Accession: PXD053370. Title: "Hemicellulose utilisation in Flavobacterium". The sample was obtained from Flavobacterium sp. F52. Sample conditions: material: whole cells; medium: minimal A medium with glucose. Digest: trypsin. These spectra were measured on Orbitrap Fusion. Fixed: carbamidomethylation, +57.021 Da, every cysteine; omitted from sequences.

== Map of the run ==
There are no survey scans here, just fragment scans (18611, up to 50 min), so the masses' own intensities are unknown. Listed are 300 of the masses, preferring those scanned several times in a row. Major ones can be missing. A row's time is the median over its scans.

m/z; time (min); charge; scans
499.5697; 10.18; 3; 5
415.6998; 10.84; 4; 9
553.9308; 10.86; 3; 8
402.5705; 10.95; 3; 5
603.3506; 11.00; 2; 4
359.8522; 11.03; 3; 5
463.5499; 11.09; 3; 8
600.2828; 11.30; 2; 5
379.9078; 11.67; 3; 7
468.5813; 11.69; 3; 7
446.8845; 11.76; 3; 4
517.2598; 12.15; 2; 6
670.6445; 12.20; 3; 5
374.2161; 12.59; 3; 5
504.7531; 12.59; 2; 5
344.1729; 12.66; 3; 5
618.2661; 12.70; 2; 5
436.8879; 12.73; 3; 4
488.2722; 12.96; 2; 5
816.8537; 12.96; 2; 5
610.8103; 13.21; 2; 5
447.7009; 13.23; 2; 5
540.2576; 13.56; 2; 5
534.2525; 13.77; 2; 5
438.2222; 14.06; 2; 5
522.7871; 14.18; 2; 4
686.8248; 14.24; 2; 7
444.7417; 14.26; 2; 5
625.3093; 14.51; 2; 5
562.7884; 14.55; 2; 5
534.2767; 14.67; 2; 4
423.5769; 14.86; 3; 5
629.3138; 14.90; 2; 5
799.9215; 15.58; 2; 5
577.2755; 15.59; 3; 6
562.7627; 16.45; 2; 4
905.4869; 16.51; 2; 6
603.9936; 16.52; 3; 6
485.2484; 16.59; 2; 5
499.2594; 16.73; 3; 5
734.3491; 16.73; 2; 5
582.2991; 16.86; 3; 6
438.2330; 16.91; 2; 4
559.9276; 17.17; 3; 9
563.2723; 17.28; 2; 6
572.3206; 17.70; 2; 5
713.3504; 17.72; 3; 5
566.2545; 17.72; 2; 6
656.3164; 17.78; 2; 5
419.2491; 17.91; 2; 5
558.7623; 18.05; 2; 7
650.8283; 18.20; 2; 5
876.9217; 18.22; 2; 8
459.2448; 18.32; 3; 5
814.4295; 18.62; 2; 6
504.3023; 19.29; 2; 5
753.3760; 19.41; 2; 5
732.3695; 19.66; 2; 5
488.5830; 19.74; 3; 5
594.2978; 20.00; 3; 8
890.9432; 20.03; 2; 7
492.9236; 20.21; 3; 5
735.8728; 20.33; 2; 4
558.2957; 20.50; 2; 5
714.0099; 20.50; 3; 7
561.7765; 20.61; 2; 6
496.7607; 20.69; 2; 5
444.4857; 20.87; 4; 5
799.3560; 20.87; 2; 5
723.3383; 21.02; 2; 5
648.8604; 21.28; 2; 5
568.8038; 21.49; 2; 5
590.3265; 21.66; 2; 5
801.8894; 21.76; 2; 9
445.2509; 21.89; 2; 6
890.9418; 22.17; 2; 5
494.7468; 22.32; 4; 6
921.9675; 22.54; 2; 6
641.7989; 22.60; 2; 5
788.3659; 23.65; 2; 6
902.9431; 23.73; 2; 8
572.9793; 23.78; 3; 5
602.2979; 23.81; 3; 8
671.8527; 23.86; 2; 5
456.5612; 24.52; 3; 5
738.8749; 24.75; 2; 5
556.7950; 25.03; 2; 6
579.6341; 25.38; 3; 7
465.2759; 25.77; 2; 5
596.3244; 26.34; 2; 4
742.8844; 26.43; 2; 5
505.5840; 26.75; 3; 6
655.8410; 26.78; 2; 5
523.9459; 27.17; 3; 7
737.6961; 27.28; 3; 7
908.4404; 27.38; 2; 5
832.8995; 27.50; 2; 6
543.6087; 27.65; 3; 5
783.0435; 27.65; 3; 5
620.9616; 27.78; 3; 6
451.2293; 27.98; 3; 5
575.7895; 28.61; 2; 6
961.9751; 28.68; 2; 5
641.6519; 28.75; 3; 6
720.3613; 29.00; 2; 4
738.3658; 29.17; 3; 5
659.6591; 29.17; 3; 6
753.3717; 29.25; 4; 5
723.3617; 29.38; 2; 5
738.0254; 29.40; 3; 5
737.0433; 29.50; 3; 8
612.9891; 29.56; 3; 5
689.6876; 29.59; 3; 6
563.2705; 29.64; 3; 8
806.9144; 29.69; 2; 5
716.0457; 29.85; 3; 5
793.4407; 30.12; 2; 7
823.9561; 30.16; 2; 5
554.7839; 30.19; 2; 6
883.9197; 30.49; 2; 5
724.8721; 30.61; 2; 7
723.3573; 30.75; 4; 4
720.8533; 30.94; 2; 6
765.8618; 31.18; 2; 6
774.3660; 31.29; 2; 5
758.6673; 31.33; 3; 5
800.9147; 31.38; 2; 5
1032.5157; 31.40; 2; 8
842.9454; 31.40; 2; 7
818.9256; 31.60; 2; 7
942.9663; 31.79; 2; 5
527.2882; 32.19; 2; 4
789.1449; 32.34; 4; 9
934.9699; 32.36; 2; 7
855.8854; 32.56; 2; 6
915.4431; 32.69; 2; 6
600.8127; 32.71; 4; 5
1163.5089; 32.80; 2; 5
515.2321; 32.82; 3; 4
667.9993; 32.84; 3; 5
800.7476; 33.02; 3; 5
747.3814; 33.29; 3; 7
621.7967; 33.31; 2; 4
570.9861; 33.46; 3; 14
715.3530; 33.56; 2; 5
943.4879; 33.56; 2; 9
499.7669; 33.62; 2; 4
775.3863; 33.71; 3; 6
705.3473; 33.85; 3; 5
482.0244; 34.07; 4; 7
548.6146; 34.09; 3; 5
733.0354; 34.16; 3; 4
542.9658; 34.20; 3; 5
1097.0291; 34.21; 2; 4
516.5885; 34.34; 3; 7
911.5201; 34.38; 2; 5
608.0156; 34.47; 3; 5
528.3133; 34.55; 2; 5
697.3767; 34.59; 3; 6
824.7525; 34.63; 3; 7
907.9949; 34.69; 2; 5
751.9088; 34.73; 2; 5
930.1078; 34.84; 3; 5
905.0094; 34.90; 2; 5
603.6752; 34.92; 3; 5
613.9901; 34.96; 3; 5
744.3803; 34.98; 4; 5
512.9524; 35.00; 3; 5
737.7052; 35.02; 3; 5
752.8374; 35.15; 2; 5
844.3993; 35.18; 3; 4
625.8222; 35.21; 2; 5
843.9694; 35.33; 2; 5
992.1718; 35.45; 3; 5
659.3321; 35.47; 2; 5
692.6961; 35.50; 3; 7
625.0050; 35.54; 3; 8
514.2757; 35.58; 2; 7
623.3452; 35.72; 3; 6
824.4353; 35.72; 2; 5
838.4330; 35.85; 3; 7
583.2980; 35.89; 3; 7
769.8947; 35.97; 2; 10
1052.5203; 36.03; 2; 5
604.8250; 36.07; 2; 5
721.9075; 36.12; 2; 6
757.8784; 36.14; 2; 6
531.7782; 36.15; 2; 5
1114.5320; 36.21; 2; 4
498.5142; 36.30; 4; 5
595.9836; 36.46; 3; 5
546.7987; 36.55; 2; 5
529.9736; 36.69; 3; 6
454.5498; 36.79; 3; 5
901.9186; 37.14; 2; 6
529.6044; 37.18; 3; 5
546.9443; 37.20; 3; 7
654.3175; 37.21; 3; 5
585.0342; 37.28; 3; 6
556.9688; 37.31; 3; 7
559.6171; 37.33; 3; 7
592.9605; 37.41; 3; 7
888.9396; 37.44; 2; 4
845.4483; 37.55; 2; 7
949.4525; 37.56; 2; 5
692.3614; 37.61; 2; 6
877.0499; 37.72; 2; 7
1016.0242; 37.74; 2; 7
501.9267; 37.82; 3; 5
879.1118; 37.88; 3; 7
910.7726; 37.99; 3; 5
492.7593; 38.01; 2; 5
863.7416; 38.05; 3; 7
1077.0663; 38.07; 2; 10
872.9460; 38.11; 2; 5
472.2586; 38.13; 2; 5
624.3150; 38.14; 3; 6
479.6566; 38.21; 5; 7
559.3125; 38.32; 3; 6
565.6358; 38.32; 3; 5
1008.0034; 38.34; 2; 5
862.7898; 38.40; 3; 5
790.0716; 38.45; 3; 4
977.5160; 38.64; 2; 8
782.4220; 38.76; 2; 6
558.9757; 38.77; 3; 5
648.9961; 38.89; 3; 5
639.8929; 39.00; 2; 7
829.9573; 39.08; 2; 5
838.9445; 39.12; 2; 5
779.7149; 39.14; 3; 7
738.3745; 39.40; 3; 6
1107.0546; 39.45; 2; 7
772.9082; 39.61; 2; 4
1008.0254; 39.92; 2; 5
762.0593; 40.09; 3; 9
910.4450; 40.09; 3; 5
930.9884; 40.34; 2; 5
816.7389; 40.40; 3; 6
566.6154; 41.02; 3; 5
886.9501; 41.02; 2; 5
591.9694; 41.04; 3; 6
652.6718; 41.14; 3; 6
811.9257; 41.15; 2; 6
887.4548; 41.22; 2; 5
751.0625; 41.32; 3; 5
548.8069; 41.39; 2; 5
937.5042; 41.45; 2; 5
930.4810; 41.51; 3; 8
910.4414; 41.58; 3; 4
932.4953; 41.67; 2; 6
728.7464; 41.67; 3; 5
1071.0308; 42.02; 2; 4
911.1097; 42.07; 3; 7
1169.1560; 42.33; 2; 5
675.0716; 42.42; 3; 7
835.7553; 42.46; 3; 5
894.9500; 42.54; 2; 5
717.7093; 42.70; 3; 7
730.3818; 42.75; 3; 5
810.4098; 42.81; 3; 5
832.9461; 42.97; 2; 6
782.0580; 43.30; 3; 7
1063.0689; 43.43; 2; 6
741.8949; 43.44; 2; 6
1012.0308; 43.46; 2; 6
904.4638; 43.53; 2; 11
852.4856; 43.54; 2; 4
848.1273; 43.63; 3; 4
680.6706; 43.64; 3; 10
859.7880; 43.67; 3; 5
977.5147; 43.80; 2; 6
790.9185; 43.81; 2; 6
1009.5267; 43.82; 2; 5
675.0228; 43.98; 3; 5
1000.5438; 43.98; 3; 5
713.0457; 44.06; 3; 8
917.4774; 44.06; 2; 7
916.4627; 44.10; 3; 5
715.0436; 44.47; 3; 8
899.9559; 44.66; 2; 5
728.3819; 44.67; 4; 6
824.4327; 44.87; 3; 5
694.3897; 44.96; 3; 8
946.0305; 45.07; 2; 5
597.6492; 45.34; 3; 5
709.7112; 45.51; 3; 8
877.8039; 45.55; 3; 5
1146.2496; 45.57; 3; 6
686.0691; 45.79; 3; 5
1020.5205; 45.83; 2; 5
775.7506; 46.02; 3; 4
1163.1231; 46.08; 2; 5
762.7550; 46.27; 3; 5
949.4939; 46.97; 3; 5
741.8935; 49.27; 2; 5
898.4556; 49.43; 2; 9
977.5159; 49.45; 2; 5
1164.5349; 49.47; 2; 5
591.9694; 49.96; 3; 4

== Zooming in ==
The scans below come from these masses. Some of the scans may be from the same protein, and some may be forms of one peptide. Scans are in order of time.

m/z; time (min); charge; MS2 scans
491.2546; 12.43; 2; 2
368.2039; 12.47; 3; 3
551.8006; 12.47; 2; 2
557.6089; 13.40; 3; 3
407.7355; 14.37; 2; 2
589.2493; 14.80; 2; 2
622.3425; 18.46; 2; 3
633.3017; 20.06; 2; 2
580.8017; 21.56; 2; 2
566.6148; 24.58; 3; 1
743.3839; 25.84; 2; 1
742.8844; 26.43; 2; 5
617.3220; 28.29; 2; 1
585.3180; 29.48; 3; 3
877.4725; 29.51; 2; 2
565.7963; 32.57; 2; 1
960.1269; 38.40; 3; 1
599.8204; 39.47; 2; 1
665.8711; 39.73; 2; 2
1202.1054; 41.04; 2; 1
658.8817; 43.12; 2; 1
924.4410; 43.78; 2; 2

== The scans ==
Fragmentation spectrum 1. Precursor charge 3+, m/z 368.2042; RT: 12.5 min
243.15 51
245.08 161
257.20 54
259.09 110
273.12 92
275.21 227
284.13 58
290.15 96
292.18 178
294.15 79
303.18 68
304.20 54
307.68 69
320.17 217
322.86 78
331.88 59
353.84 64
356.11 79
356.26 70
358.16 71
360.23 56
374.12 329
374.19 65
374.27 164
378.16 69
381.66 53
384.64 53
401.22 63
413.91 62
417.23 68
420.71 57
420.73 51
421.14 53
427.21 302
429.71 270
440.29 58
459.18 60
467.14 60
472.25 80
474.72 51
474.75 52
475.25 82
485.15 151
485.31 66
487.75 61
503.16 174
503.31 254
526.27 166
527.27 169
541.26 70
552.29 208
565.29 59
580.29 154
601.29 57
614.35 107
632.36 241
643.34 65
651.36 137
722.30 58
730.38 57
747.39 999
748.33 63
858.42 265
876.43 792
Putative IDs:
1. IIEDEEVKK | 0.99
Protein: Glutamate synthase (NADH) large subunit (SAMN02927916_1754, A0ABY0LKX1, Flavobacterium anhuiense)
Peak identities: 257.20 (y2-18), 259.09 (EE internal), 275.21 (y2), 307.68 (y5-18(2+)), 358.16 (IED internal), 374.12 (EDE internal), 374.19 (y6(2+)), 374.27 (y3), 429.71 (y7-18(2+)), 485.31 (y4-18), 503.16 (EDEE internal), 503.31 (y4), 614.35 (y5-18), 632.36 (y5), 747.39 (y6), 858.42 (y7-18), 876.43 (y7)

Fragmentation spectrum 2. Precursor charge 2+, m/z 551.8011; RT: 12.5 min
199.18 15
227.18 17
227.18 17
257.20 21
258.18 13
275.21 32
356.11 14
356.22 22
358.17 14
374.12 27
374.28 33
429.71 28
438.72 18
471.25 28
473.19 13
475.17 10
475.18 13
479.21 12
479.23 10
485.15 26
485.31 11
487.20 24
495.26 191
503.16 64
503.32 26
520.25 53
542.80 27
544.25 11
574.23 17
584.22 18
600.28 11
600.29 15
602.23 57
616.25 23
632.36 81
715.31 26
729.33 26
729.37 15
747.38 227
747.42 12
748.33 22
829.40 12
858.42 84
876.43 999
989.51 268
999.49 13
The same neutral mass as scan 1, at another charge and at about the same time. Shared peaks include scan 1's y2, y3, y4, y5, y6 and y7.
Putative IDs:
1. IIEDEEVKK | 0.99
Protein: Glutamate synthase (NADH) large subunit (SAMN02927916_1754, A0ABY0LKX1, Flavobacterium anhuiense)
Peak identities: 227.18 (b2), 257.20 (y2-18), 258.18 (y2-17), 275.21 (y2), 356.11 (EDE-18 internal), 356.22 (b3), 374.12 (EDE internal), 374.28 (y3), 429.71 (y7-18(2+)), 438.72 (y7(2+)), 471.25 (b4), 473.19 (DEEV internal), 485.31 (y4-18), 487.20 (IEDE internal), 495.26 (y8(2+)), 503.16 (EDEE internal), 503.32 (y4), 542.80 (prec-18(2+)), 600.29 (b5), 632.36 (y5), 729.33 (b6), 729.37 (y6-18), 747.38 (y6), 858.42 (y7-18), 876.43 (y7), 989.51 (y8)

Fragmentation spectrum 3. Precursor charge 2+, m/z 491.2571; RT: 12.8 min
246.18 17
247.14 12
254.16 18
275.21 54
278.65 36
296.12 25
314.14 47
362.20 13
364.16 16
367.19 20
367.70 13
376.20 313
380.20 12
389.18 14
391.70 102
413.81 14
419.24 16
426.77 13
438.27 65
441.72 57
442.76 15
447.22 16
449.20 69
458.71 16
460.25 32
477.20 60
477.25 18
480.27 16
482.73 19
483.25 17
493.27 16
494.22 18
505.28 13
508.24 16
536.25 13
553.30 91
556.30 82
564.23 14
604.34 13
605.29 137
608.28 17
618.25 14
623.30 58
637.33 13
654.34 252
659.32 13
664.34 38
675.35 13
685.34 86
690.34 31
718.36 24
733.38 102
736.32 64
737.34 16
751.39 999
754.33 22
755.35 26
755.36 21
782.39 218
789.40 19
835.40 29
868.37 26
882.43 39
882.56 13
Putative IDs:
1. VMPTDYKK | 0.99
Protein: Glutamate synthase (NADH) large subunit (SAMN02927916_1754, A0ABY0LKX1, Flavobacterium anhuiense)
Peak identities: 275.21 (y2), 296.12 (PTD-18 internal), 314.14 (PTD internal), 367.19 (y6-18(2+)), 376.20 (y6(2+)), 438.27 (y3), 441.72 (y7(2+)), 477.20 (PTDY internal), 553.30 (y4), 605.29 (PTDYK internal), 654.34 (y5), 733.38 (y6-18), 751.39 (y6), 835.40 (b7), 882.43 (y7)

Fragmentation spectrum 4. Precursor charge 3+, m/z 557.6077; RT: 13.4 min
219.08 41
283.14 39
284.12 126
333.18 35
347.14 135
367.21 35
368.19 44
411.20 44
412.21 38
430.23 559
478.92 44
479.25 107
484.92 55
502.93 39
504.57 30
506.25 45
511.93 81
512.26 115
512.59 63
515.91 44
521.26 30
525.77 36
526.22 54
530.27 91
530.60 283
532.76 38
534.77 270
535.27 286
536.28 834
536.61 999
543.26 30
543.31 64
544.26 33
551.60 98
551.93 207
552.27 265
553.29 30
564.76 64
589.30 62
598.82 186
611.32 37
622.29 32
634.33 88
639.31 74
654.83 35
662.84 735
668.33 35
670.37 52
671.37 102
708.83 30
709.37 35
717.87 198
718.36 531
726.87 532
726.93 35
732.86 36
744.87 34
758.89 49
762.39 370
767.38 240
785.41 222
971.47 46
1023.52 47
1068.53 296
Putative IDs:
1. M[Oxidation]AQGAKPGEGGQLPGEK | 0.99
Protein: Glutamate synthase (NADH) large subunit (SAMN02927916_1754, A0ABY0LKX1, Flavobacterium anhuiense)
Peak identities: 219.08 (b2), 284.12 (PGE internal), 333.18 (y3), 347.14 (b3), 411.20 (b5-64), 412.21 (y4-18), 430.23 (y4), 484.92 (y15(3+)), 525.77 (y11-18(2+)), 526.22 (PGEGGQ internal), 534.77 (y11(2+)), 535.27 (y11(2+) isotope), 536.28 (prec-64(3+)), 536.61 (prec-64(3+) isotope), 543.31 (y5), 551.60 (prec-18(3+)), 551.93 (prec-17(3+)), 552.27 (prec-17(3+) isotope), 564.76 (b12(2+)), 598.82 (y12(2+)), 634.33 (y13(2+)), 662.84 (y14(2+)), 671.37 (y6), 717.87 (y15-18(2+)), 718.36 (y15-17(2+)), 726.87 (y15(2+)), 762.39 (y16(2+)), 785.41 (y8), 971.47 (y10), 1068.53 (y11)

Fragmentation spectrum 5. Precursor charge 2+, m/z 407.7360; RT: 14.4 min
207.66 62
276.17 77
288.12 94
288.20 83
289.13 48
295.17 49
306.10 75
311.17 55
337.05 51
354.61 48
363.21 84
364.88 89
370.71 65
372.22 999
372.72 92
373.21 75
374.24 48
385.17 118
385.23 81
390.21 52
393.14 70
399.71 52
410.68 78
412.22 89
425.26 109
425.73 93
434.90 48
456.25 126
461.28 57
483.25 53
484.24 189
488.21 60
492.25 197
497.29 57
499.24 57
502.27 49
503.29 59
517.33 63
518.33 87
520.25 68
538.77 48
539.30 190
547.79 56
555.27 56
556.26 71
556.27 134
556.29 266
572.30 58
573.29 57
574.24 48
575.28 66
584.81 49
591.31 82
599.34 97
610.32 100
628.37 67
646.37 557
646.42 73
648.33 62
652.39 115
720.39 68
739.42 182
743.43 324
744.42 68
Putative IDs:
1. APESAVIK | 0.98
Protein: Glucose-6-phosphate isomerase (pgi, A0AAC9D3M2, Flavobacterium anhuiense)
Peak identities: 288.12 (ESA internal), 363.21 (y7-18(2+)), 372.22 (y7(2+)), 385.17 (b4), 484.24 (PESAV internal), 517.33 (y5), 555.27 (b6), 628.37 (y6-18), 646.37 (y6), 743.43 (y7)

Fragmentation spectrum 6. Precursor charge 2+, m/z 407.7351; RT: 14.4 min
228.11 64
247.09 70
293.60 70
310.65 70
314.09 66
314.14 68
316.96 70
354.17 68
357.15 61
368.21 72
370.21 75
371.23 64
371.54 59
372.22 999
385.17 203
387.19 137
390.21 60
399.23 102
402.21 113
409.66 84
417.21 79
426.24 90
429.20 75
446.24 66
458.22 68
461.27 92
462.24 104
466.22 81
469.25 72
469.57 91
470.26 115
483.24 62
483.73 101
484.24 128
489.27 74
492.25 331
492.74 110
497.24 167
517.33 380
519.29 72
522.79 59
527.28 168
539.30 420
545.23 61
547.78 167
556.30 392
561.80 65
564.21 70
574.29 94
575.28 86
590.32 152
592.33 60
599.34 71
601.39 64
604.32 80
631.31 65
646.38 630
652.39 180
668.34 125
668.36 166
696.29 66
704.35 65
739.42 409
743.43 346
Same precursor as scan 5 and at about the same time. Recurring here: scan 5's b4, y5, y6, y7 and y7(2+).
Putative IDs:
1. APESAVIK | 0.98
Protein: Glucose-6-phosphate isomerase (pgi, A0AAC9D3M2, Flavobacterium anhuiense)
Peak identities: 371.23 (SAVI internal), 372.22 (y7(2+)), 385.17 (b4), 387.19 (ESAV internal), 484.24 (PESAV internal), 517.33 (y5), 646.38 (y6), 668.36 (b7), 743.43 (y7)

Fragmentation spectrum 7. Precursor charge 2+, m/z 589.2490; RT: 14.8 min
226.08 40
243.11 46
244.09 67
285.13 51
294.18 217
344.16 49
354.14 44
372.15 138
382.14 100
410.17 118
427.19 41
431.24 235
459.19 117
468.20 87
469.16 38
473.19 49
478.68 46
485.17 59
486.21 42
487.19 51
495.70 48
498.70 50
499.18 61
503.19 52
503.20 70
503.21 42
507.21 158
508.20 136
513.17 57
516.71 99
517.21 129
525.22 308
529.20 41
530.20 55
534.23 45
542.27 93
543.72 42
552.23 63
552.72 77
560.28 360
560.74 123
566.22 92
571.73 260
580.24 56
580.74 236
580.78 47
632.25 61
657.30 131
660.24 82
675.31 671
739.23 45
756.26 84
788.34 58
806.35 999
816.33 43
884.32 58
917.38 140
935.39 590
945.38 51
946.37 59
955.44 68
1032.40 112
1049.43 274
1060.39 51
Putative IDs:
1. GANEMDEHFK | 0.99
Protein: Glucose-6-phosphate isomerase (pgi, A0AAC9D3M2, Flavobacterium anhuiense)
Peak identities: 226.08 (b3-17), 243.11 (b3), 244.09 (NE internal), 285.13 (HF internal), 294.18 (y2), 344.16 (a4), 354.14 (b4-18), 372.15 (b4), 382.14 (DEH internal), 431.24 (y3), 459.19 (y7-18(2+)), 468.20 (y7(2+)), 485.17 (b5-18), 503.19 (b5), 513.17 (MDEH internal), 516.71 (y8-17(2+)), 525.22 (y8(2+)), 529.20 (DEHF internal), 542.27 (y4-18), 552.23 (y9-17(2+)), 560.28 (y4), 560.74 (y9(2+)), 580.24 (prec-18(2+)), 580.74 (prec-17(2+)), 657.30 (y5-18), 675.31 (y5), 788.34 (y6-18), 806.35 (y6), 884.32 (b8), 917.38 (y7-18), 935.39 (y7), 1032.40 (y8-17), 1049.43 (y8)

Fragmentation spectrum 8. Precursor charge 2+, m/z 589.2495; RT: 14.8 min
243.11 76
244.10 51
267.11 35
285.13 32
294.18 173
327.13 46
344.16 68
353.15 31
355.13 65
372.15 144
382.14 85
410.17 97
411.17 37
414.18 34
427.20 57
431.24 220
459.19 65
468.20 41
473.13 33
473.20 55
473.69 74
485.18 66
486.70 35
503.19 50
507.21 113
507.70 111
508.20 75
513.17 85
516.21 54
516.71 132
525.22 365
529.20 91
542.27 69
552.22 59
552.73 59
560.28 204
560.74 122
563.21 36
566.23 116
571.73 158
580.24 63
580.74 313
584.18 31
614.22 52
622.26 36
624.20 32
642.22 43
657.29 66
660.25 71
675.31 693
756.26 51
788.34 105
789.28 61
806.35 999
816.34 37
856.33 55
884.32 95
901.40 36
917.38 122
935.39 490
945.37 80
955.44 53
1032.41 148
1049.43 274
Same precursor as scan 7 and at about the same time. Shared peaks include that scan's y4, y5, y6, y7, y7(2+), y8, y8(2+) and y9(2+).
Putative IDs:
1. GANEMDEHFK | 0.99
Protein: Glucose-6-phosphate isomerase (pgi, A0AAC9D3M2, Flavobacterium anhuiense)
Peak identities: 243.11 (b3), 285.13 (HF internal), 294.18 (y2), 344.16 (a4), 355.13 (b4-17), 372.15 (b4), 414.18 (EHF internal), 431.24 (y3), 459.19 (y7-18(2+)), 468.20 (y7(2+)), 485.18 (b5-18), 503.19 (b5), 513.17 (MDEH internal), 516.21 (y8-18(2+)), 516.71 (y8-17(2+)), 525.22 (y8(2+)), 529.20 (DEHF internal), 542.27 (y4-18), 552.22 (y9-17(2+)), 552.73 (y9-17(2+) isotope), 560.28 (y4), 560.74 (y9(2+)), 580.24 (prec-18(2+)), 580.74 (prec-17(2+)), 657.29 (y5-18), 675.31 (y5), 788.34 (y6-18), 806.35 (y6), 856.33 (a8), 884.32 (b8), 917.38 (y7-18), 935.39 (y7), 1032.41 (y8-17), 1049.43 (y8)

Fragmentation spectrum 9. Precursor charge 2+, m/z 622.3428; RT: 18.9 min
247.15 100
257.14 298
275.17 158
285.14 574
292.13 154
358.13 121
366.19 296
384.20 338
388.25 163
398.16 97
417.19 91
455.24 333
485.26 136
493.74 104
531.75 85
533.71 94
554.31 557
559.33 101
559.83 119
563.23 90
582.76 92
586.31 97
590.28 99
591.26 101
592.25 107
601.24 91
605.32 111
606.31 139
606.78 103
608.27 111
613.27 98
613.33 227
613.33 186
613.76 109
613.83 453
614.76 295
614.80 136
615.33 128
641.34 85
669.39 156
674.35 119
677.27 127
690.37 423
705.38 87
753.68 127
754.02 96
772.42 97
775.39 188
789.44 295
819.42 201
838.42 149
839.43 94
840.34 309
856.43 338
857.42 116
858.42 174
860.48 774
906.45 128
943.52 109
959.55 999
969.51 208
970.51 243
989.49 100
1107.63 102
Putative IDs:
1. HFVAVSTNIQK | 0.99
Protein: Glucose-6-phosphate isomerase (pgi, A0AAC9D3M2, Flavobacterium anhuiense)
Peak identities: 257.14 (a2), 275.17 (y2), 285.14 (b2), 366.19 (b3-18), 384.20 (b3), 388.25 (y3), 455.24 (b4), 485.26 (b9(2+)), 554.31 (b5), 586.31 (y5-17), 613.33 (prec-18(2+)), 613.83 (prec-17(2+)), 641.34 (b6), 690.37 (y6), 772.42 (y7-17), 789.44 (y7), 838.42 (b8-18), 856.43 (b8), 860.48 (y8), 959.55 (y9), 969.51 (b9), 970.51 (b9 isotope)

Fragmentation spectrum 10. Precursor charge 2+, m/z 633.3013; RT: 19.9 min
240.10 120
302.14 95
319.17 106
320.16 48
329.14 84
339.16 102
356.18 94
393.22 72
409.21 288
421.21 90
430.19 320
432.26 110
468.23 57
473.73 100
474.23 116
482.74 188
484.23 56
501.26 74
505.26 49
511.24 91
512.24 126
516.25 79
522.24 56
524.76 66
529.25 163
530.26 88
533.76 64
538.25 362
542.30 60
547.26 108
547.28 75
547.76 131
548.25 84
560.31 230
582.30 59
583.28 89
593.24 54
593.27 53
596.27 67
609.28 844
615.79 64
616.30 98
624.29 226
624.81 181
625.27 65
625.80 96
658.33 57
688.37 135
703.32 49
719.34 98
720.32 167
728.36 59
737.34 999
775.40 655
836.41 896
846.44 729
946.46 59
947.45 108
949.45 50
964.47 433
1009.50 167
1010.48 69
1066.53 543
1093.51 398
Putative IDs:
1. TEAQVQAEFDK | 0.85
2. TAEQVQAEFDK | 0.10
Protein: Glucose-6-phosphate isomerase (pgi, A0AAC9D3M2, Flavobacterium anhuiense)
Peak identities for the first candidate: 302.14 (b3), 329.14 (EAQ internal), 409.21 (y3), 430.19 (b4), 473.73 (y8-18(2+)), 474.23 (y8-18(2+) isotope), 482.74 (y8(2+)), 501.26 (a5), 511.24 (b5-18), 512.24 (b5-17), 529.25 (b5), 538.25 (y4), 609.28 (y5), 624.29 (prec-18(2+)), 719.34 (y6-18), 720.32 (y6-17), 728.36 (b7), 737.34 (y6), 836.41 (y7), 946.46 (y8-18), 947.45 (y8-17), 964.47 (y8)

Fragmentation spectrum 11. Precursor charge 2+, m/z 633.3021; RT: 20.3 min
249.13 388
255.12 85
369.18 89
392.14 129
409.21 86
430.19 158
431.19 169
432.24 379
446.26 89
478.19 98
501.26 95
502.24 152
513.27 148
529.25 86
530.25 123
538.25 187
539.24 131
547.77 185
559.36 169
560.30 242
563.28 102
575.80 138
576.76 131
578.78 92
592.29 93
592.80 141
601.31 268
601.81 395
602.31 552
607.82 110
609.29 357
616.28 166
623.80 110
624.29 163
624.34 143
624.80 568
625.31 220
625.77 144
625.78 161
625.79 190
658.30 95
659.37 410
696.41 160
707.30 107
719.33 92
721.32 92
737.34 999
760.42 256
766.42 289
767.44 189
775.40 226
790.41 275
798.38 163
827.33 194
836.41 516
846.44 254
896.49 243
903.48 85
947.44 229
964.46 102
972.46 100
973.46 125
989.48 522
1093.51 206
The same precursor as scan 10 and at about the same time. The peaks in common include that scan's b4, b5, y3, y4, y5, y6, y7 and y8.
Putative IDs:
1. TEAQVQAEFDK | 0.98
Protein: Glucose-6-phosphate isomerase (pgi, A0AAC9D3M2, Flavobacterium anhuiense)
Peak identities: 369.18 (y6(2+)), 392.14 (EFD internal), 409.21 (y3), 430.19 (b4), 501.26 (a5), 529.25 (b5), 538.25 (y4), 609.29 (y5), 624.29 (prec-18(2+)), 624.80 (prec-17(2+)), 719.33 (y6-18), 737.34 (y6), 836.41 (y7), 947.44 (y8-17), 964.46 (y8)

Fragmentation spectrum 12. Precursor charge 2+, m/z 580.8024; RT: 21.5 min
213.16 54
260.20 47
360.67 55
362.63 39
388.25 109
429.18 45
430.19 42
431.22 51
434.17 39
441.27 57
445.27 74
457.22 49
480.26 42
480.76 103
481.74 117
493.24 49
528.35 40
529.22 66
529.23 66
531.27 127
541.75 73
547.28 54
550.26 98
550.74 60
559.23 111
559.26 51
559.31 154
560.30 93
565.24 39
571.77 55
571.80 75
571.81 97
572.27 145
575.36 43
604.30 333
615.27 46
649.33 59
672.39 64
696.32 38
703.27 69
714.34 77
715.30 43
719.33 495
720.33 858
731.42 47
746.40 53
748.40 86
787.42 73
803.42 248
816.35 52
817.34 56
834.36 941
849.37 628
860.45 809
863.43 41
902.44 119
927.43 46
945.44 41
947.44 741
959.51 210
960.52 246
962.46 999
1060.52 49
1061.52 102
Putative IDs:
1. VVLECDGQLK | 0.99
Protein: Glutamate synthase (NADH) large subunit (SAMN02927916_1754, A0ABY0LKX1, Flavobacterium anhuiense)
Peak identities: 260.20 (y2), 360.67 (y6(2+)), 388.25 (y3), 441.27 (b4), 445.27 (y4), 481.74 (y8(2+)), 531.27 (y9(2+)), 560.30 (y5), 571.80 (prec-18(2+)), 720.33 (y6), 849.37 (y7), 945.44 (y8-17), 962.46 (y8), 1061.52 (y9)
Probable second peptide in the scan: VLIDDGGEVSR/2 at m/z 580.30, with 547.28 (y5), 604.30 (y6), 719.33 (y7), 834.36 (y8), 947.44 (y9), 1060.52 (y10)

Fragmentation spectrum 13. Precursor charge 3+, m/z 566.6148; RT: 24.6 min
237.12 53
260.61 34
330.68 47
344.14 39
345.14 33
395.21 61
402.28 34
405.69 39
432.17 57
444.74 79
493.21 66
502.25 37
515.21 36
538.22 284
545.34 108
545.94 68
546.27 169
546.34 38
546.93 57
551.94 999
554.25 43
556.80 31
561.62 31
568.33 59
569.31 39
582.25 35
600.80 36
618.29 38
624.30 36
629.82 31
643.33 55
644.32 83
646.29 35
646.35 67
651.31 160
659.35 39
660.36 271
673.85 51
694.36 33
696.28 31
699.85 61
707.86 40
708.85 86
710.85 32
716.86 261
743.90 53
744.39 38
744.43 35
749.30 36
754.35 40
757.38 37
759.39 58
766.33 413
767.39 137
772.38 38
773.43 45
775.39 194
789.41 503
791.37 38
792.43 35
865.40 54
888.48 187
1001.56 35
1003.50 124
Putative IDs: unassigned

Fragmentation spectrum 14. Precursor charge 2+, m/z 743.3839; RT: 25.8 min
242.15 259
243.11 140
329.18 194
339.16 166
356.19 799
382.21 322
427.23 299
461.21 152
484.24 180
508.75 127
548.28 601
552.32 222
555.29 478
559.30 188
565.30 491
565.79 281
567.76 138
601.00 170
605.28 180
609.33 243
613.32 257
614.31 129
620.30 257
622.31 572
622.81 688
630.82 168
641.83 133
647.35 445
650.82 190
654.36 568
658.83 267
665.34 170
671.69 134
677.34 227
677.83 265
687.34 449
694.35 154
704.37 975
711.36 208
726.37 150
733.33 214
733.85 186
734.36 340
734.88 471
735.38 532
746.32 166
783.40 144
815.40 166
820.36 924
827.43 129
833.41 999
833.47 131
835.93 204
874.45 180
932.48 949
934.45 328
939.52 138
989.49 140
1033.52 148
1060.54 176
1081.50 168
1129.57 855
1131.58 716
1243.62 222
Putative IDs:
1. IQNPVISNEDLDK selected as M+1 | 0.70
2. none of these | 0.30
Protein: Glutamate synthase (NADH) large subunit (SAMN02927916_1754, A0ABY0LKX1, Flavobacterium anhuiense), if the peptide is right
Peak identities: 242.15 (b2), 339.16 (b3-17), 356.19 (b3), 552.32 (b5), 565.30 (y10(2+)), 613.32 (y11-18(2+)), 622.31 (y11(2+)), 622.81 (y11(2+) isotope), 677.34 (y12-18(2+)), 677.83 (y12-17(2+)), 733.33 (y6), 734.36 (prec-17(2+)), 820.36 (y7), 1129.57 (y10), 1243.62 (y11)

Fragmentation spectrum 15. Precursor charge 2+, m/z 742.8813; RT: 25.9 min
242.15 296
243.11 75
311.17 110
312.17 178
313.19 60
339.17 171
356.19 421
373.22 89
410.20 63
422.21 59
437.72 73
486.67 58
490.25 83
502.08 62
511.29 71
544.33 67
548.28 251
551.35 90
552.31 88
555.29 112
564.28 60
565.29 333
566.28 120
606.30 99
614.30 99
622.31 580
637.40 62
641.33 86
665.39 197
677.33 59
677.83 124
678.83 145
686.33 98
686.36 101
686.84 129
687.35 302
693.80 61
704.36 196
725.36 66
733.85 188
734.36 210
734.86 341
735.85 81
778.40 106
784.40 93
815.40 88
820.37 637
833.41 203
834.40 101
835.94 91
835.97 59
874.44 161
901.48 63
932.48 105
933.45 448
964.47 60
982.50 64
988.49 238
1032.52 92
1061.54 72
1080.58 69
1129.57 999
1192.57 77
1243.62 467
Putative IDs:
1. IQNPVISNEDLDK | 0.99
Protein: Glutamate synthase (NADH) large subunit (SAMN02927916_1754, A0ABY0LKX1, Flavobacterium anhuiense)
Peak identities: 242.15 (b2), 243.11 (QN internal), 311.17 (NPV internal), 339.17 (b3-17), 356.19 (b3), 490.25 (y4), 552.31 (b5), 565.29 (y10(2+)), 622.31 (y11(2+)), 637.40 (a6), 665.39 (b6), 677.33 (y12-18(2+)), 677.83 (y12-17(2+)), 686.33 (y12(2+)), 734.36 (prec-17(2+)), 734.86 (prec-17(2+) isotope), 820.37 (y7), 933.45 (y8), 1032.52 (y9), 1129.57 (y10), 1243.62 (y11)

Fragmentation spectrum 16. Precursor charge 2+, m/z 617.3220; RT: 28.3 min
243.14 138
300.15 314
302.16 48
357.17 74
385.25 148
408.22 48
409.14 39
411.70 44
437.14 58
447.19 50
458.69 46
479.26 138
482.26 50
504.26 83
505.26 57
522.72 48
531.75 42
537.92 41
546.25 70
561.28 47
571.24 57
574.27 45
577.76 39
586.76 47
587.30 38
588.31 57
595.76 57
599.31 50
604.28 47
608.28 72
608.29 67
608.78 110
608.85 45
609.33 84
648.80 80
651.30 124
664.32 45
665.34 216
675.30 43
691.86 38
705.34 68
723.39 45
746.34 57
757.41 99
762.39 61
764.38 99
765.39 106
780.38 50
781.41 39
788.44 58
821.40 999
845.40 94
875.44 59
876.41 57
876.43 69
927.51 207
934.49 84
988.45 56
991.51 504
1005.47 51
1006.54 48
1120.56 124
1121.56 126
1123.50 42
Putative IDs:
1. IEGIGLM[Oxidation]EVEK | 0.99
Protein: Glutamate synthase (NADH) large subunit (SAMN02927916_1754, A0ABY0LKX1, Flavobacterium anhuiense)
Peak identities: 243.14 (b2), 300.15 (b3), 357.17 (EGIG internal), 447.19 (GLM[Oxidation]E internal), 504.26 (y4), 587.30 (y5-64), 651.30 (y5), 757.41 (y7-64), 764.38 (y6), 821.40 (y7), 927.51 (y9-64), 934.49 (y8), 991.51 (y9), 1120.56 (y10), 1121.56 (y10 isotope)

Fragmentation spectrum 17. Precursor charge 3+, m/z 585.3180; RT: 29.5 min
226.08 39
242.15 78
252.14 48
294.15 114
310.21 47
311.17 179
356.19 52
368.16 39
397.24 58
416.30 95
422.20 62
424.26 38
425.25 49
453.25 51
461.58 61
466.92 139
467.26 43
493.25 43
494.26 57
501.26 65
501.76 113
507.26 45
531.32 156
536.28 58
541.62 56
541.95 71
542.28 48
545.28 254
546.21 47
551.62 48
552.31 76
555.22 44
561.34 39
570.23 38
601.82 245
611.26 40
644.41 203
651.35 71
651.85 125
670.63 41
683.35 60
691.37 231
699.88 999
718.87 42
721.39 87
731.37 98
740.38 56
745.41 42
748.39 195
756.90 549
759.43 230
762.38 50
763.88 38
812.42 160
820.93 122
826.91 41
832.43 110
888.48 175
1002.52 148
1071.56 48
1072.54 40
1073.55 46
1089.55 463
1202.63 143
Against scan 15, this peptide measures about 269.18 Da heavier. Recurring here: scan 15's b2, b3 and b5. Moved by the same mass, divided by the ion's charge: scan 15's y4 to 759.43 (y6 here), y7 to 1089.55 (y9 here), y8 to 1202.63 (y10 here), y10(2+) to 699.88 (y12(2+) here), y11(2+) to 756.90 (y13(2+) here).
Putative IDs:
1. IQNPVISNEDLDKIR | 0.99
Protein: Glutamate synthase (NADH) large subunit (SAMN02927916_1754, A0ABY0LKX1, Flavobacterium anhuiense)
Peak identities: 242.15 (b2), 310.21 (PVI internal), 311.17 (NPV internal), 356.19 (b3), 397.24 (PVIS internal), 416.30 (y3), 424.26 (NPVI internal), 425.25 (a4), 453.25 (b4), 466.92 (y12(3+)), 493.25 (y8-17(2+)), 501.76 (y8(2+)), 531.32 (y4), 536.28 (y9-18(2+)), 545.28 (y9(2+)), 552.31 (b5), 601.82 (y10(2+)), 644.41 (y5), 651.35 (y11(2+)), 691.37 (y12-17(2+)), 699.88 (y12(2+)), 748.39 (y13-17(2+)), 756.90 (y13(2+)), 759.43 (y6), 812.42 (y14-17(2+)), 820.93 (y14(2+)), 888.48 (y7), 1002.52 (y8), 1071.56 (y9-18), 1072.54 (y9-17), 1073.55 (y9-17 isotope), 1089.55 (y9), 1202.63 (y10)

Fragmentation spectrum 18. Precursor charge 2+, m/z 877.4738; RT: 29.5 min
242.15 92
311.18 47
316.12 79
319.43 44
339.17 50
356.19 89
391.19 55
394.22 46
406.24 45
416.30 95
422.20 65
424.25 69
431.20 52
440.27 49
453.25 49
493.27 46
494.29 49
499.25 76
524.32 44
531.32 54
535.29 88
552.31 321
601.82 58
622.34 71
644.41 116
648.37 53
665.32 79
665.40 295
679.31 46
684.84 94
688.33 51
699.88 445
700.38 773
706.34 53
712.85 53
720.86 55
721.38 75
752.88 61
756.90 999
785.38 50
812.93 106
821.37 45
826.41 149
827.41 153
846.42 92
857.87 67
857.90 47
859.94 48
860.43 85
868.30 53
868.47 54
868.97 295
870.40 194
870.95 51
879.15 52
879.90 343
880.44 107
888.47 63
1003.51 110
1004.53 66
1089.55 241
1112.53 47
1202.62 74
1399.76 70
Same neutral mass as scan 17, in a different charge state and at about the same time. Shared peaks include that scan's y4, y5, y7, y9, y10, y10(2+), y12(2+) and y13(2+).
Putative IDs:
1. IQNPVISNEDLDKIR | 0.99
Protein: Glutamate synthase (NADH) large subunit (SAMN02927916_1754, A0ABY0LKX1, Flavobacterium anhuiense)
Peak identities: 242.15 (b2), 339.17 (b3-17), 356.19 (b3), 416.30 (y3), 424.25 (NPVI internal), 453.25 (b4), 524.32 (a5), 531.32 (y4), 535.29 (b5-17), 552.31 (b5), 601.82 (y10(2+)), 644.41 (y5), 648.37 (b6-17), 665.40 (b6), 699.88 (y12(2+)), 756.90 (y13(2+)), 868.47 (prec-18(2+)), 868.97 (prec-17(2+)), 888.47 (y7), 1089.55 (y9), 1202.62 (y10)

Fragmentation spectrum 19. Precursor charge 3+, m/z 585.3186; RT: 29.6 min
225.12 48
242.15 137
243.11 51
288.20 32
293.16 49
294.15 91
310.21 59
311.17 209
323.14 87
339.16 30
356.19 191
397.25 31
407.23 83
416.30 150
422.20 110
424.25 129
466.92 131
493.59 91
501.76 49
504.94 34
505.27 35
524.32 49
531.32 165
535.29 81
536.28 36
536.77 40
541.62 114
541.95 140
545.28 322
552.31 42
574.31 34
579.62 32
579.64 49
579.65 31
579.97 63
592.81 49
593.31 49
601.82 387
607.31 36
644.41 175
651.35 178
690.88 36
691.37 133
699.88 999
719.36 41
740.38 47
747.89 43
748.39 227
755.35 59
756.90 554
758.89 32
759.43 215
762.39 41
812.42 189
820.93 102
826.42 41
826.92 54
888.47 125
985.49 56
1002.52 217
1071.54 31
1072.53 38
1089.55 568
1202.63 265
The same neutral mass as scan 18, in a different charge state and at about the same time. Recurring here: that scan's y4, y5, y7, y9, y10, y10(2+), y12(2+) and y13(2+).
Putative IDs:
1. IQNPVISNEDLDKIR | 0.99
Protein: Glutamate synthase (NADH) large subunit (SAMN02927916_1754, A0ABY0LKX1, Flavobacterium anhuiense)
Peak identities: 225.12 (b2-17), 242.15 (b2), 288.20 (y2), 310.21 (PVI internal), 311.17 (NPV internal), 339.16 (b3-17), 356.19 (b3), 416.30 (y3), 424.25 (NPVI internal), 466.92 (y12(3+)), 501.76 (y8(2+)), 504.94 (y13(3+)), 505.27 (y13(3+) isotope), 524.32 (a5), 531.32 (y4), 535.29 (b5-17), 536.28 (y9-18(2+)), 536.77 (y9-17(2+)), 545.28 (y9(2+)), 552.31 (b5), 579.64 (prec-17(3+)), 592.81 (y10-18(2+)), 593.31 (y10-18(2+) isotope), 601.82 (y10(2+)), 644.41 (y5), 651.35 (y11(2+)), 690.88 (y12-18(2+)), 691.37 (y12-17(2+)), 699.88 (y12(2+)), 747.89 (y13-18(2+)), 748.39 (y13-17(2+)), 756.90 (y13(2+)), 759.43 (y6), 812.42 (y14-17(2+)), 820.93 (y14(2+)), 888.47 (y7), 985.49 (y8-17), 1002.52 (y8), 1071.54 (y9-18), 1072.53 (y9-17), 1089.55 (y9), 1202.63 (y10)

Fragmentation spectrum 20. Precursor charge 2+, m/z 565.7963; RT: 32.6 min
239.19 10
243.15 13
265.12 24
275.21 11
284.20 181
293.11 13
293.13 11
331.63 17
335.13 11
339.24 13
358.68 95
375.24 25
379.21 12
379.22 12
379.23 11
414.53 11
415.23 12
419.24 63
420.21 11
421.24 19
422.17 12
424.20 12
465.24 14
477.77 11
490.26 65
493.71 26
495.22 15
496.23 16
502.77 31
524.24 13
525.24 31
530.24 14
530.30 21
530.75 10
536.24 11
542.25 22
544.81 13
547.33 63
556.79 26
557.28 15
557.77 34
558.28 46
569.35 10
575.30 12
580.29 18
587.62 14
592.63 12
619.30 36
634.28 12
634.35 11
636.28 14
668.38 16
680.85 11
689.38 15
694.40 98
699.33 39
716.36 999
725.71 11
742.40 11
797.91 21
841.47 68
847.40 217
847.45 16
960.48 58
Putative IDs:
1. GLLMPEDISR | 0.99
Protein: Glutamate synthase (NADH) large subunit (SAMN02927916_1754, A0ABY0LKX1, Flavobacterium anhuiense)
Peak identities: 284.20 (b3), 358.68 (y6(2+)), 375.24 (y3), 415.23 (b4), 424.20 (y7(2+)), 490.26 (y4), 556.79 (prec-18(2+)), 557.28 (prec-17(2+)), 619.30 (y5), 699.33 (y6-17), 716.36 (y6), 847.40 (y7), 960.48 (y8)

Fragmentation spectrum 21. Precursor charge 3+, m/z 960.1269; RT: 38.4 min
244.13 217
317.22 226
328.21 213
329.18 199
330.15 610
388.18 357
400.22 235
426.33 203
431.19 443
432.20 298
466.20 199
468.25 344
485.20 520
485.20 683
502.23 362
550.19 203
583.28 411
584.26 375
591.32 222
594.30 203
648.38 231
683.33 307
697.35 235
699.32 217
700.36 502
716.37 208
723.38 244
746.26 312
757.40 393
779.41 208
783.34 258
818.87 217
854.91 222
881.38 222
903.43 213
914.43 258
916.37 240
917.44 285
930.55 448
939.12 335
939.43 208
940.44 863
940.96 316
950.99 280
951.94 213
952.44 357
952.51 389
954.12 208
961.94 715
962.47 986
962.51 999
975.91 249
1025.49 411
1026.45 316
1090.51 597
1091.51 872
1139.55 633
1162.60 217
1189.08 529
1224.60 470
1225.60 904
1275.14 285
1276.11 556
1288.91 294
Putative IDs:
1. NSGATAVVEGIGDHGCEYMTGGTVVVLGK | 0.90
Protein: Glutamate synthase (NADH) large subunit (SAMN02927916_1754, A0ABY0LKX1, Flavobacterium anhuiense)
Peak identities: 317.22 (y3), 330.15 (b4), 431.19 (b5), 485.20 (b6-17), 502.23 (b6), 583.28 (b7-18), 584.26 (b7-17), 683.33 (b15(2+)), 700.36 (b8), 818.87 (b17-18(2+)), 903.43 (y17-17(2+)), 930.55 (y10), 940.44 (y18(2+)), 954.12 (prec-18(3+)), 1025.49 (y20(2+)), 1139.55 (y22(2+)), 1189.08 (y23(2+)), 1224.60 (y24(2+)), 1275.14 (y25(2+))

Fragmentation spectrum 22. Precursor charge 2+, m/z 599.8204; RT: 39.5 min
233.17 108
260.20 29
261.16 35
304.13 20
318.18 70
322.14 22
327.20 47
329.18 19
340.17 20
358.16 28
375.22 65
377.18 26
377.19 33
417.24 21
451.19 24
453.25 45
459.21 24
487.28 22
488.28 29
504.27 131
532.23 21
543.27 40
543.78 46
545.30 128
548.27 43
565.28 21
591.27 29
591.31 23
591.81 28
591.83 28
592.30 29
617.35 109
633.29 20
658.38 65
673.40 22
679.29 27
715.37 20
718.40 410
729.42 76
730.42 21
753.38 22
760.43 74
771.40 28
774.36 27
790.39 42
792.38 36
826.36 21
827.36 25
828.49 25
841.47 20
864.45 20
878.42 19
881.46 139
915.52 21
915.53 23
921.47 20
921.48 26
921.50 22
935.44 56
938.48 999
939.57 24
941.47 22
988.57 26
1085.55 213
Putative IDs:
1. LFGYTIEDLK | 0.99
Protein: Glutamate synthase (NADH) large subunit (SAMN02927916_1754, A0ABY0LKX1, Flavobacterium anhuiense)
Peak identities: 233.17 (a2), 260.20 (y2), 261.16 (b2), 304.13 (GYT-18 internal), 318.18 (b3), 322.14 (GYT internal), 358.16 (IED internal), 375.22 (y3), 459.21 (TIED internal), 504.27 (y4), 543.27 (y9(2+)), 591.31 (prec-17(2+)), 591.81 (prec-17(2+) isotope), 617.35 (y5), 718.40 (y6), 881.46 (y7), 938.48 (y8), 1085.55 (y9)
Probable second peptide in the scan: IASGSLGQGLSVALGAAQAK/3 at m/z 600.34, with 329.18 (b4), 417.24 (y4), 488.28 (y5), 545.30 (y6), 658.38 (y7), 729.42 (y8), 771.40 (b9), 828.49 (y9), 915.52 (y10)

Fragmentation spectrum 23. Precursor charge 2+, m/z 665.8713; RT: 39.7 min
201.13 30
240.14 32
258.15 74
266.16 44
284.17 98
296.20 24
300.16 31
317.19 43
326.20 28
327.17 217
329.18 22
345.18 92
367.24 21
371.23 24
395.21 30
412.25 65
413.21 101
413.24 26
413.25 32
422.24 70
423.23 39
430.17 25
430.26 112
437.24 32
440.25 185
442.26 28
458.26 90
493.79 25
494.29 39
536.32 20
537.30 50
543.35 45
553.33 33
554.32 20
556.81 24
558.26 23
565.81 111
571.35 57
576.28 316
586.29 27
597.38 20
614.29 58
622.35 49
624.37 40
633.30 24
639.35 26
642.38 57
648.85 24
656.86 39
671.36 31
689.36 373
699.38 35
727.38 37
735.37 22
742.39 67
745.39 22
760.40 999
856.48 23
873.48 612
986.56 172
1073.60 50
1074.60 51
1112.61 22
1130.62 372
Putative IDs:
1. SLGSLIALYEHK | 0.99
Protein: Glucose-6-phosphate isomerase (pgi, A0AAC9D3M2, Flavobacterium anhuiense)
Peak identities: 201.13 (b2), 240.14 (b3-18), 258.15 (b3), 266.16 (y2-18), 284.17 (y2), 327.17 (b4-18), 345.18 (b4), 371.23 (LGSL internal), 395.21 (y3-18), 413.21 (y3), 430.17 (YEH internal), 430.26 (a5), 437.24 (y7(2+)), 440.25 (b5-18), 458.26 (b5), 493.79 (y8(2+)), 537.30 (y9(2+)), 543.35 (a6), 553.33 (b6-18), 556.81 (y10-18(2+)), 558.26 (y4-18), 565.81 (y10(2+)), 571.35 (b6), 576.28 (y4), 622.35 (y11(2+)), 624.37 (b7-18), 642.38 (b7), 656.86 (prec-18(2+)), 671.36 (y5-18), 689.36 (y5), 742.39 (y6-18), 760.40 (y6), 873.48 (y7), 986.56 (y8), 1073.60 (y9), 1074.60 (y9 isotope), 1112.61 (y10-18), 1130.62 (y10)

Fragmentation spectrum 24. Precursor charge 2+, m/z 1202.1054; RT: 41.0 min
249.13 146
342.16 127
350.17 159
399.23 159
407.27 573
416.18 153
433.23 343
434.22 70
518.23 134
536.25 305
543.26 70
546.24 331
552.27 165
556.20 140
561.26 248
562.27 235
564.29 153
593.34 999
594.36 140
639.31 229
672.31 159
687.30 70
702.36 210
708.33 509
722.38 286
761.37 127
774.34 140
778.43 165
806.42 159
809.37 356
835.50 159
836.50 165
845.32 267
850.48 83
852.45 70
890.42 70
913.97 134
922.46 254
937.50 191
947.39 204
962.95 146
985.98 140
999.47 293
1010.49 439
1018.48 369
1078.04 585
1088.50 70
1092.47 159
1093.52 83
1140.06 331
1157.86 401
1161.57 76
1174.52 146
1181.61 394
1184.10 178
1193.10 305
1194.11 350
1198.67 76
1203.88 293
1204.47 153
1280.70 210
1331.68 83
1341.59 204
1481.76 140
Putative IDs:
1. TFTTQETLSNSETIKEWFLK | 0.99
Protein: Glucose-6-phosphate isomerase (pgi, A0AAC9D3M2, Flavobacterium anhuiense)
Peak identities: 249.13 (b2), 350.17 (b3), 407.27 (y3), 593.34 (y4), 708.33 (b6), 722.38 (y5), 809.37 (b7), 850.48 (y6), 922.46 (b8), 1078.04 (y18(2+)), 1193.10 (prec-18(2+)), 1280.70 (y10), 1481.76 (y12)

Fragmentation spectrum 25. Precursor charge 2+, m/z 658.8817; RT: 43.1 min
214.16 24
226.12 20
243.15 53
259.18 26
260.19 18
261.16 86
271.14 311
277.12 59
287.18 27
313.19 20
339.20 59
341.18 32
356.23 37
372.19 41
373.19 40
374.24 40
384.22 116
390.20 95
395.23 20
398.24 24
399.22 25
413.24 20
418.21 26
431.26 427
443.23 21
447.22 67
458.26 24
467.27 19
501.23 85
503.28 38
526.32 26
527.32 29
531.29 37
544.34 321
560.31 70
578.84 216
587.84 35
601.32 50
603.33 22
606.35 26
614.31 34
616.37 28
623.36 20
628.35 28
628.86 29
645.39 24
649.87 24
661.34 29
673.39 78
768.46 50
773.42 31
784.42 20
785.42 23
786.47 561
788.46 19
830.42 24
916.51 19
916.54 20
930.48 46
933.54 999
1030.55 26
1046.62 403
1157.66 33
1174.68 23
Putative IDs:
1. AAQIFEILGLNK | 0.99
Protein: Glutamate synthase (NADH) large subunit (SAMN02927916_1754, A0ABY0LKX1, Flavobacterium anhuiense)
Peak identities: 243.15 (a3), 261.16 (y2), 271.14 (b3), 277.12 (FE internal), 313.19 (AQI internal), 356.23 (y3-18), 372.19 (IFE-18 internal), 374.24 (y3), 384.22 (b4), 390.20 (IFE internal), 398.24 (LGLN internal), 431.26 (y4), 458.26 (y8-18(2+)), 467.27 (y8(2+)), 503.28 (IFEI internal), 527.32 (y5-17), 531.29 (b5), 544.34 (y5), 578.84 (y10-18(2+)), 587.84 (y10(2+)), 623.36 (y11(2+)), 768.46 (y7-18), 773.42 (b7), 786.47 (y7), 916.51 (y8-17), 933.54 (y8), 1046.62 (y9), 1157.66 (y10-17), 1174.68 (y10)

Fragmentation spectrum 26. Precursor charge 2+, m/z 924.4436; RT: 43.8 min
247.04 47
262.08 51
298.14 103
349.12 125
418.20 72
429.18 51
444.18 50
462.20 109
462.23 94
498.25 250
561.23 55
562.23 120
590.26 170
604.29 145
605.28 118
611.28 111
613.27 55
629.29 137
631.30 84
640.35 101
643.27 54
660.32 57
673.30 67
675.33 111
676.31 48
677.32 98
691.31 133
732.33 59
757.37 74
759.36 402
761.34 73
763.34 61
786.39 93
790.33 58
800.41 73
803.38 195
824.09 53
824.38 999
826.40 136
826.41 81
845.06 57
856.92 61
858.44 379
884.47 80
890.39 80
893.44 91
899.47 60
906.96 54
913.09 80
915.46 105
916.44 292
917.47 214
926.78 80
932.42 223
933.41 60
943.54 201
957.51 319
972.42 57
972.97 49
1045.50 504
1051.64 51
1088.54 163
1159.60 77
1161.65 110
Putative IDs:
1. SLPEAMMMVVPEAWEK | 0.99
Protein: Glutamate synthase (NADH) large subunit (SAMN02927916_1754, A0ABY0LKX1, Flavobacterium anhuiense)
Peak identities: 298.14 (PEA internal), 429.18 (PEAM internal), 462.23 (y3), 498.25 (b5), 611.28 (b6-18), 629.29 (b6), 759.36 (y6), 824.38 (y14(2+)), 858.44 (y7), 957.51 (y8), 1088.54 (y9)
Probable second peptide in the scan: M[Oxidation]NSLQTIIEQAWENR/2 at m/z 924.95, with 262.08 (b2), 349.12 (b3), 418.20 (y3), 462.20 (b4), 590.26 (b5), 691.31 (b6), 803.38 (y6), 932.42 (y7), 1045.50 (y8)

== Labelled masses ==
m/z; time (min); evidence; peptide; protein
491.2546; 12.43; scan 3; VMPTDYKK; Glutamate synthase (NADH) large subunit (A0ABY0LKX1)
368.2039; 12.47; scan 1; IIEDEEVKK; Glutamate synthase (NADH) large subunit (A0ABY0LKX1)
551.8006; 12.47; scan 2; IIEDEEVKK; Glutamate synthase (NADH) large subunit (A0ABY0LKX1)
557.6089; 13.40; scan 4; M[Oxidation]AQGAKPGEGGQLPGEK; Glutamate synthase (NADH) large subunit (A0ABY0LKX1)
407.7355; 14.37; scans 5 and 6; APESAVIK; pgi
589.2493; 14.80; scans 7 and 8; GANEMDEHFK; pgi
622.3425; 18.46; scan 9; HFVAVSTNIQK; pgi
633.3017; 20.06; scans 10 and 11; TEAQVQAEFDK; pgi
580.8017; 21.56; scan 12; VVLECDGQLK; Glutamate synthase (NADH) large subunit (A0ABY0LKX1)
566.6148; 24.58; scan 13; no label; -
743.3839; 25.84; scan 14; IQNPVISNEDLDK selected as M+1 (uncertain); Glutamate synthase (NADH) large subunit (A0ABY0LKX1), if the peptide is right
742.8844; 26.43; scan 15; IQNPVISNEDLDK; Glutamate synthase (NADH) large subunit (A0ABY0LKX1)
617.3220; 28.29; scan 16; IEGIGLM[Oxidation]EVEK; Glutamate synthase (NADH) large subunit (A0ABY0LKX1)
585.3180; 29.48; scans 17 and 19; IQNPVISNEDLDKIR; Glutamate synthase (NADH) large subunit (A0ABY0LKX1)
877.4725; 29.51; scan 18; IQNPVISNEDLDKIR; Glutamate synthase (NADH) large subunit (A0ABY0LKX1)
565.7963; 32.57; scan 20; GLLMPEDISR; Glutamate synthase (NADH) large subunit (A0ABY0LKX1)
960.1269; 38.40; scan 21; NSGATAVVEGIGDHGCEYMTGGTVVVLGK; Glutamate synthase (NADH) large subunit (A0ABY0LKX1)
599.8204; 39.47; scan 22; LFGYTIEDLK; Glutamate synthase (NADH) large subunit (A0ABY0LKX1)
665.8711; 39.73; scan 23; SLGSLIALYEHK; pgi
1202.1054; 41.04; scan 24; TFTTQETLSNSETIKEWFLK; pgi
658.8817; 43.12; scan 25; AAQIFEILGLNK; Glutamate synthase (NADH) large subunit (A0ABY0LKX1)
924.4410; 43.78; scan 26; SLPEAMMMVVPEAWEK; Glutamate synthase (NADH) large subunit (A0ABY0LKX1)

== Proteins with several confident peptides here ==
- Scans 1, 2, 3, 4, 12, 15, 16, 17, 18, 19, 20, 21, 22, 25 and 26: 12 peptides of Glutamate synthase (NADH) large subunit (SAMN02927916_1754, A0ABY0LKX1, Flavobacterium anhuiense). These scans cover residues 223-232, 332-347, 442-450, 492-501, 584-598, 762-773, 787-797, 978-994, 1111-1120, 1398-1426 and 1505-1512 of its 1529 residues. Scan 14 may belong here too.
- Scans 5, 6, 7, 8, 9, 10, 11, 23 and 24: 6 peptides of Glucose-6-phosphate isomerase (pgi, A0AAC9D3M2, Flavobacterium anhuiense). These scans cover residues 104-111, 210-229, 239-249, 296-305, 436-446 and 481-492 of its 547 residues.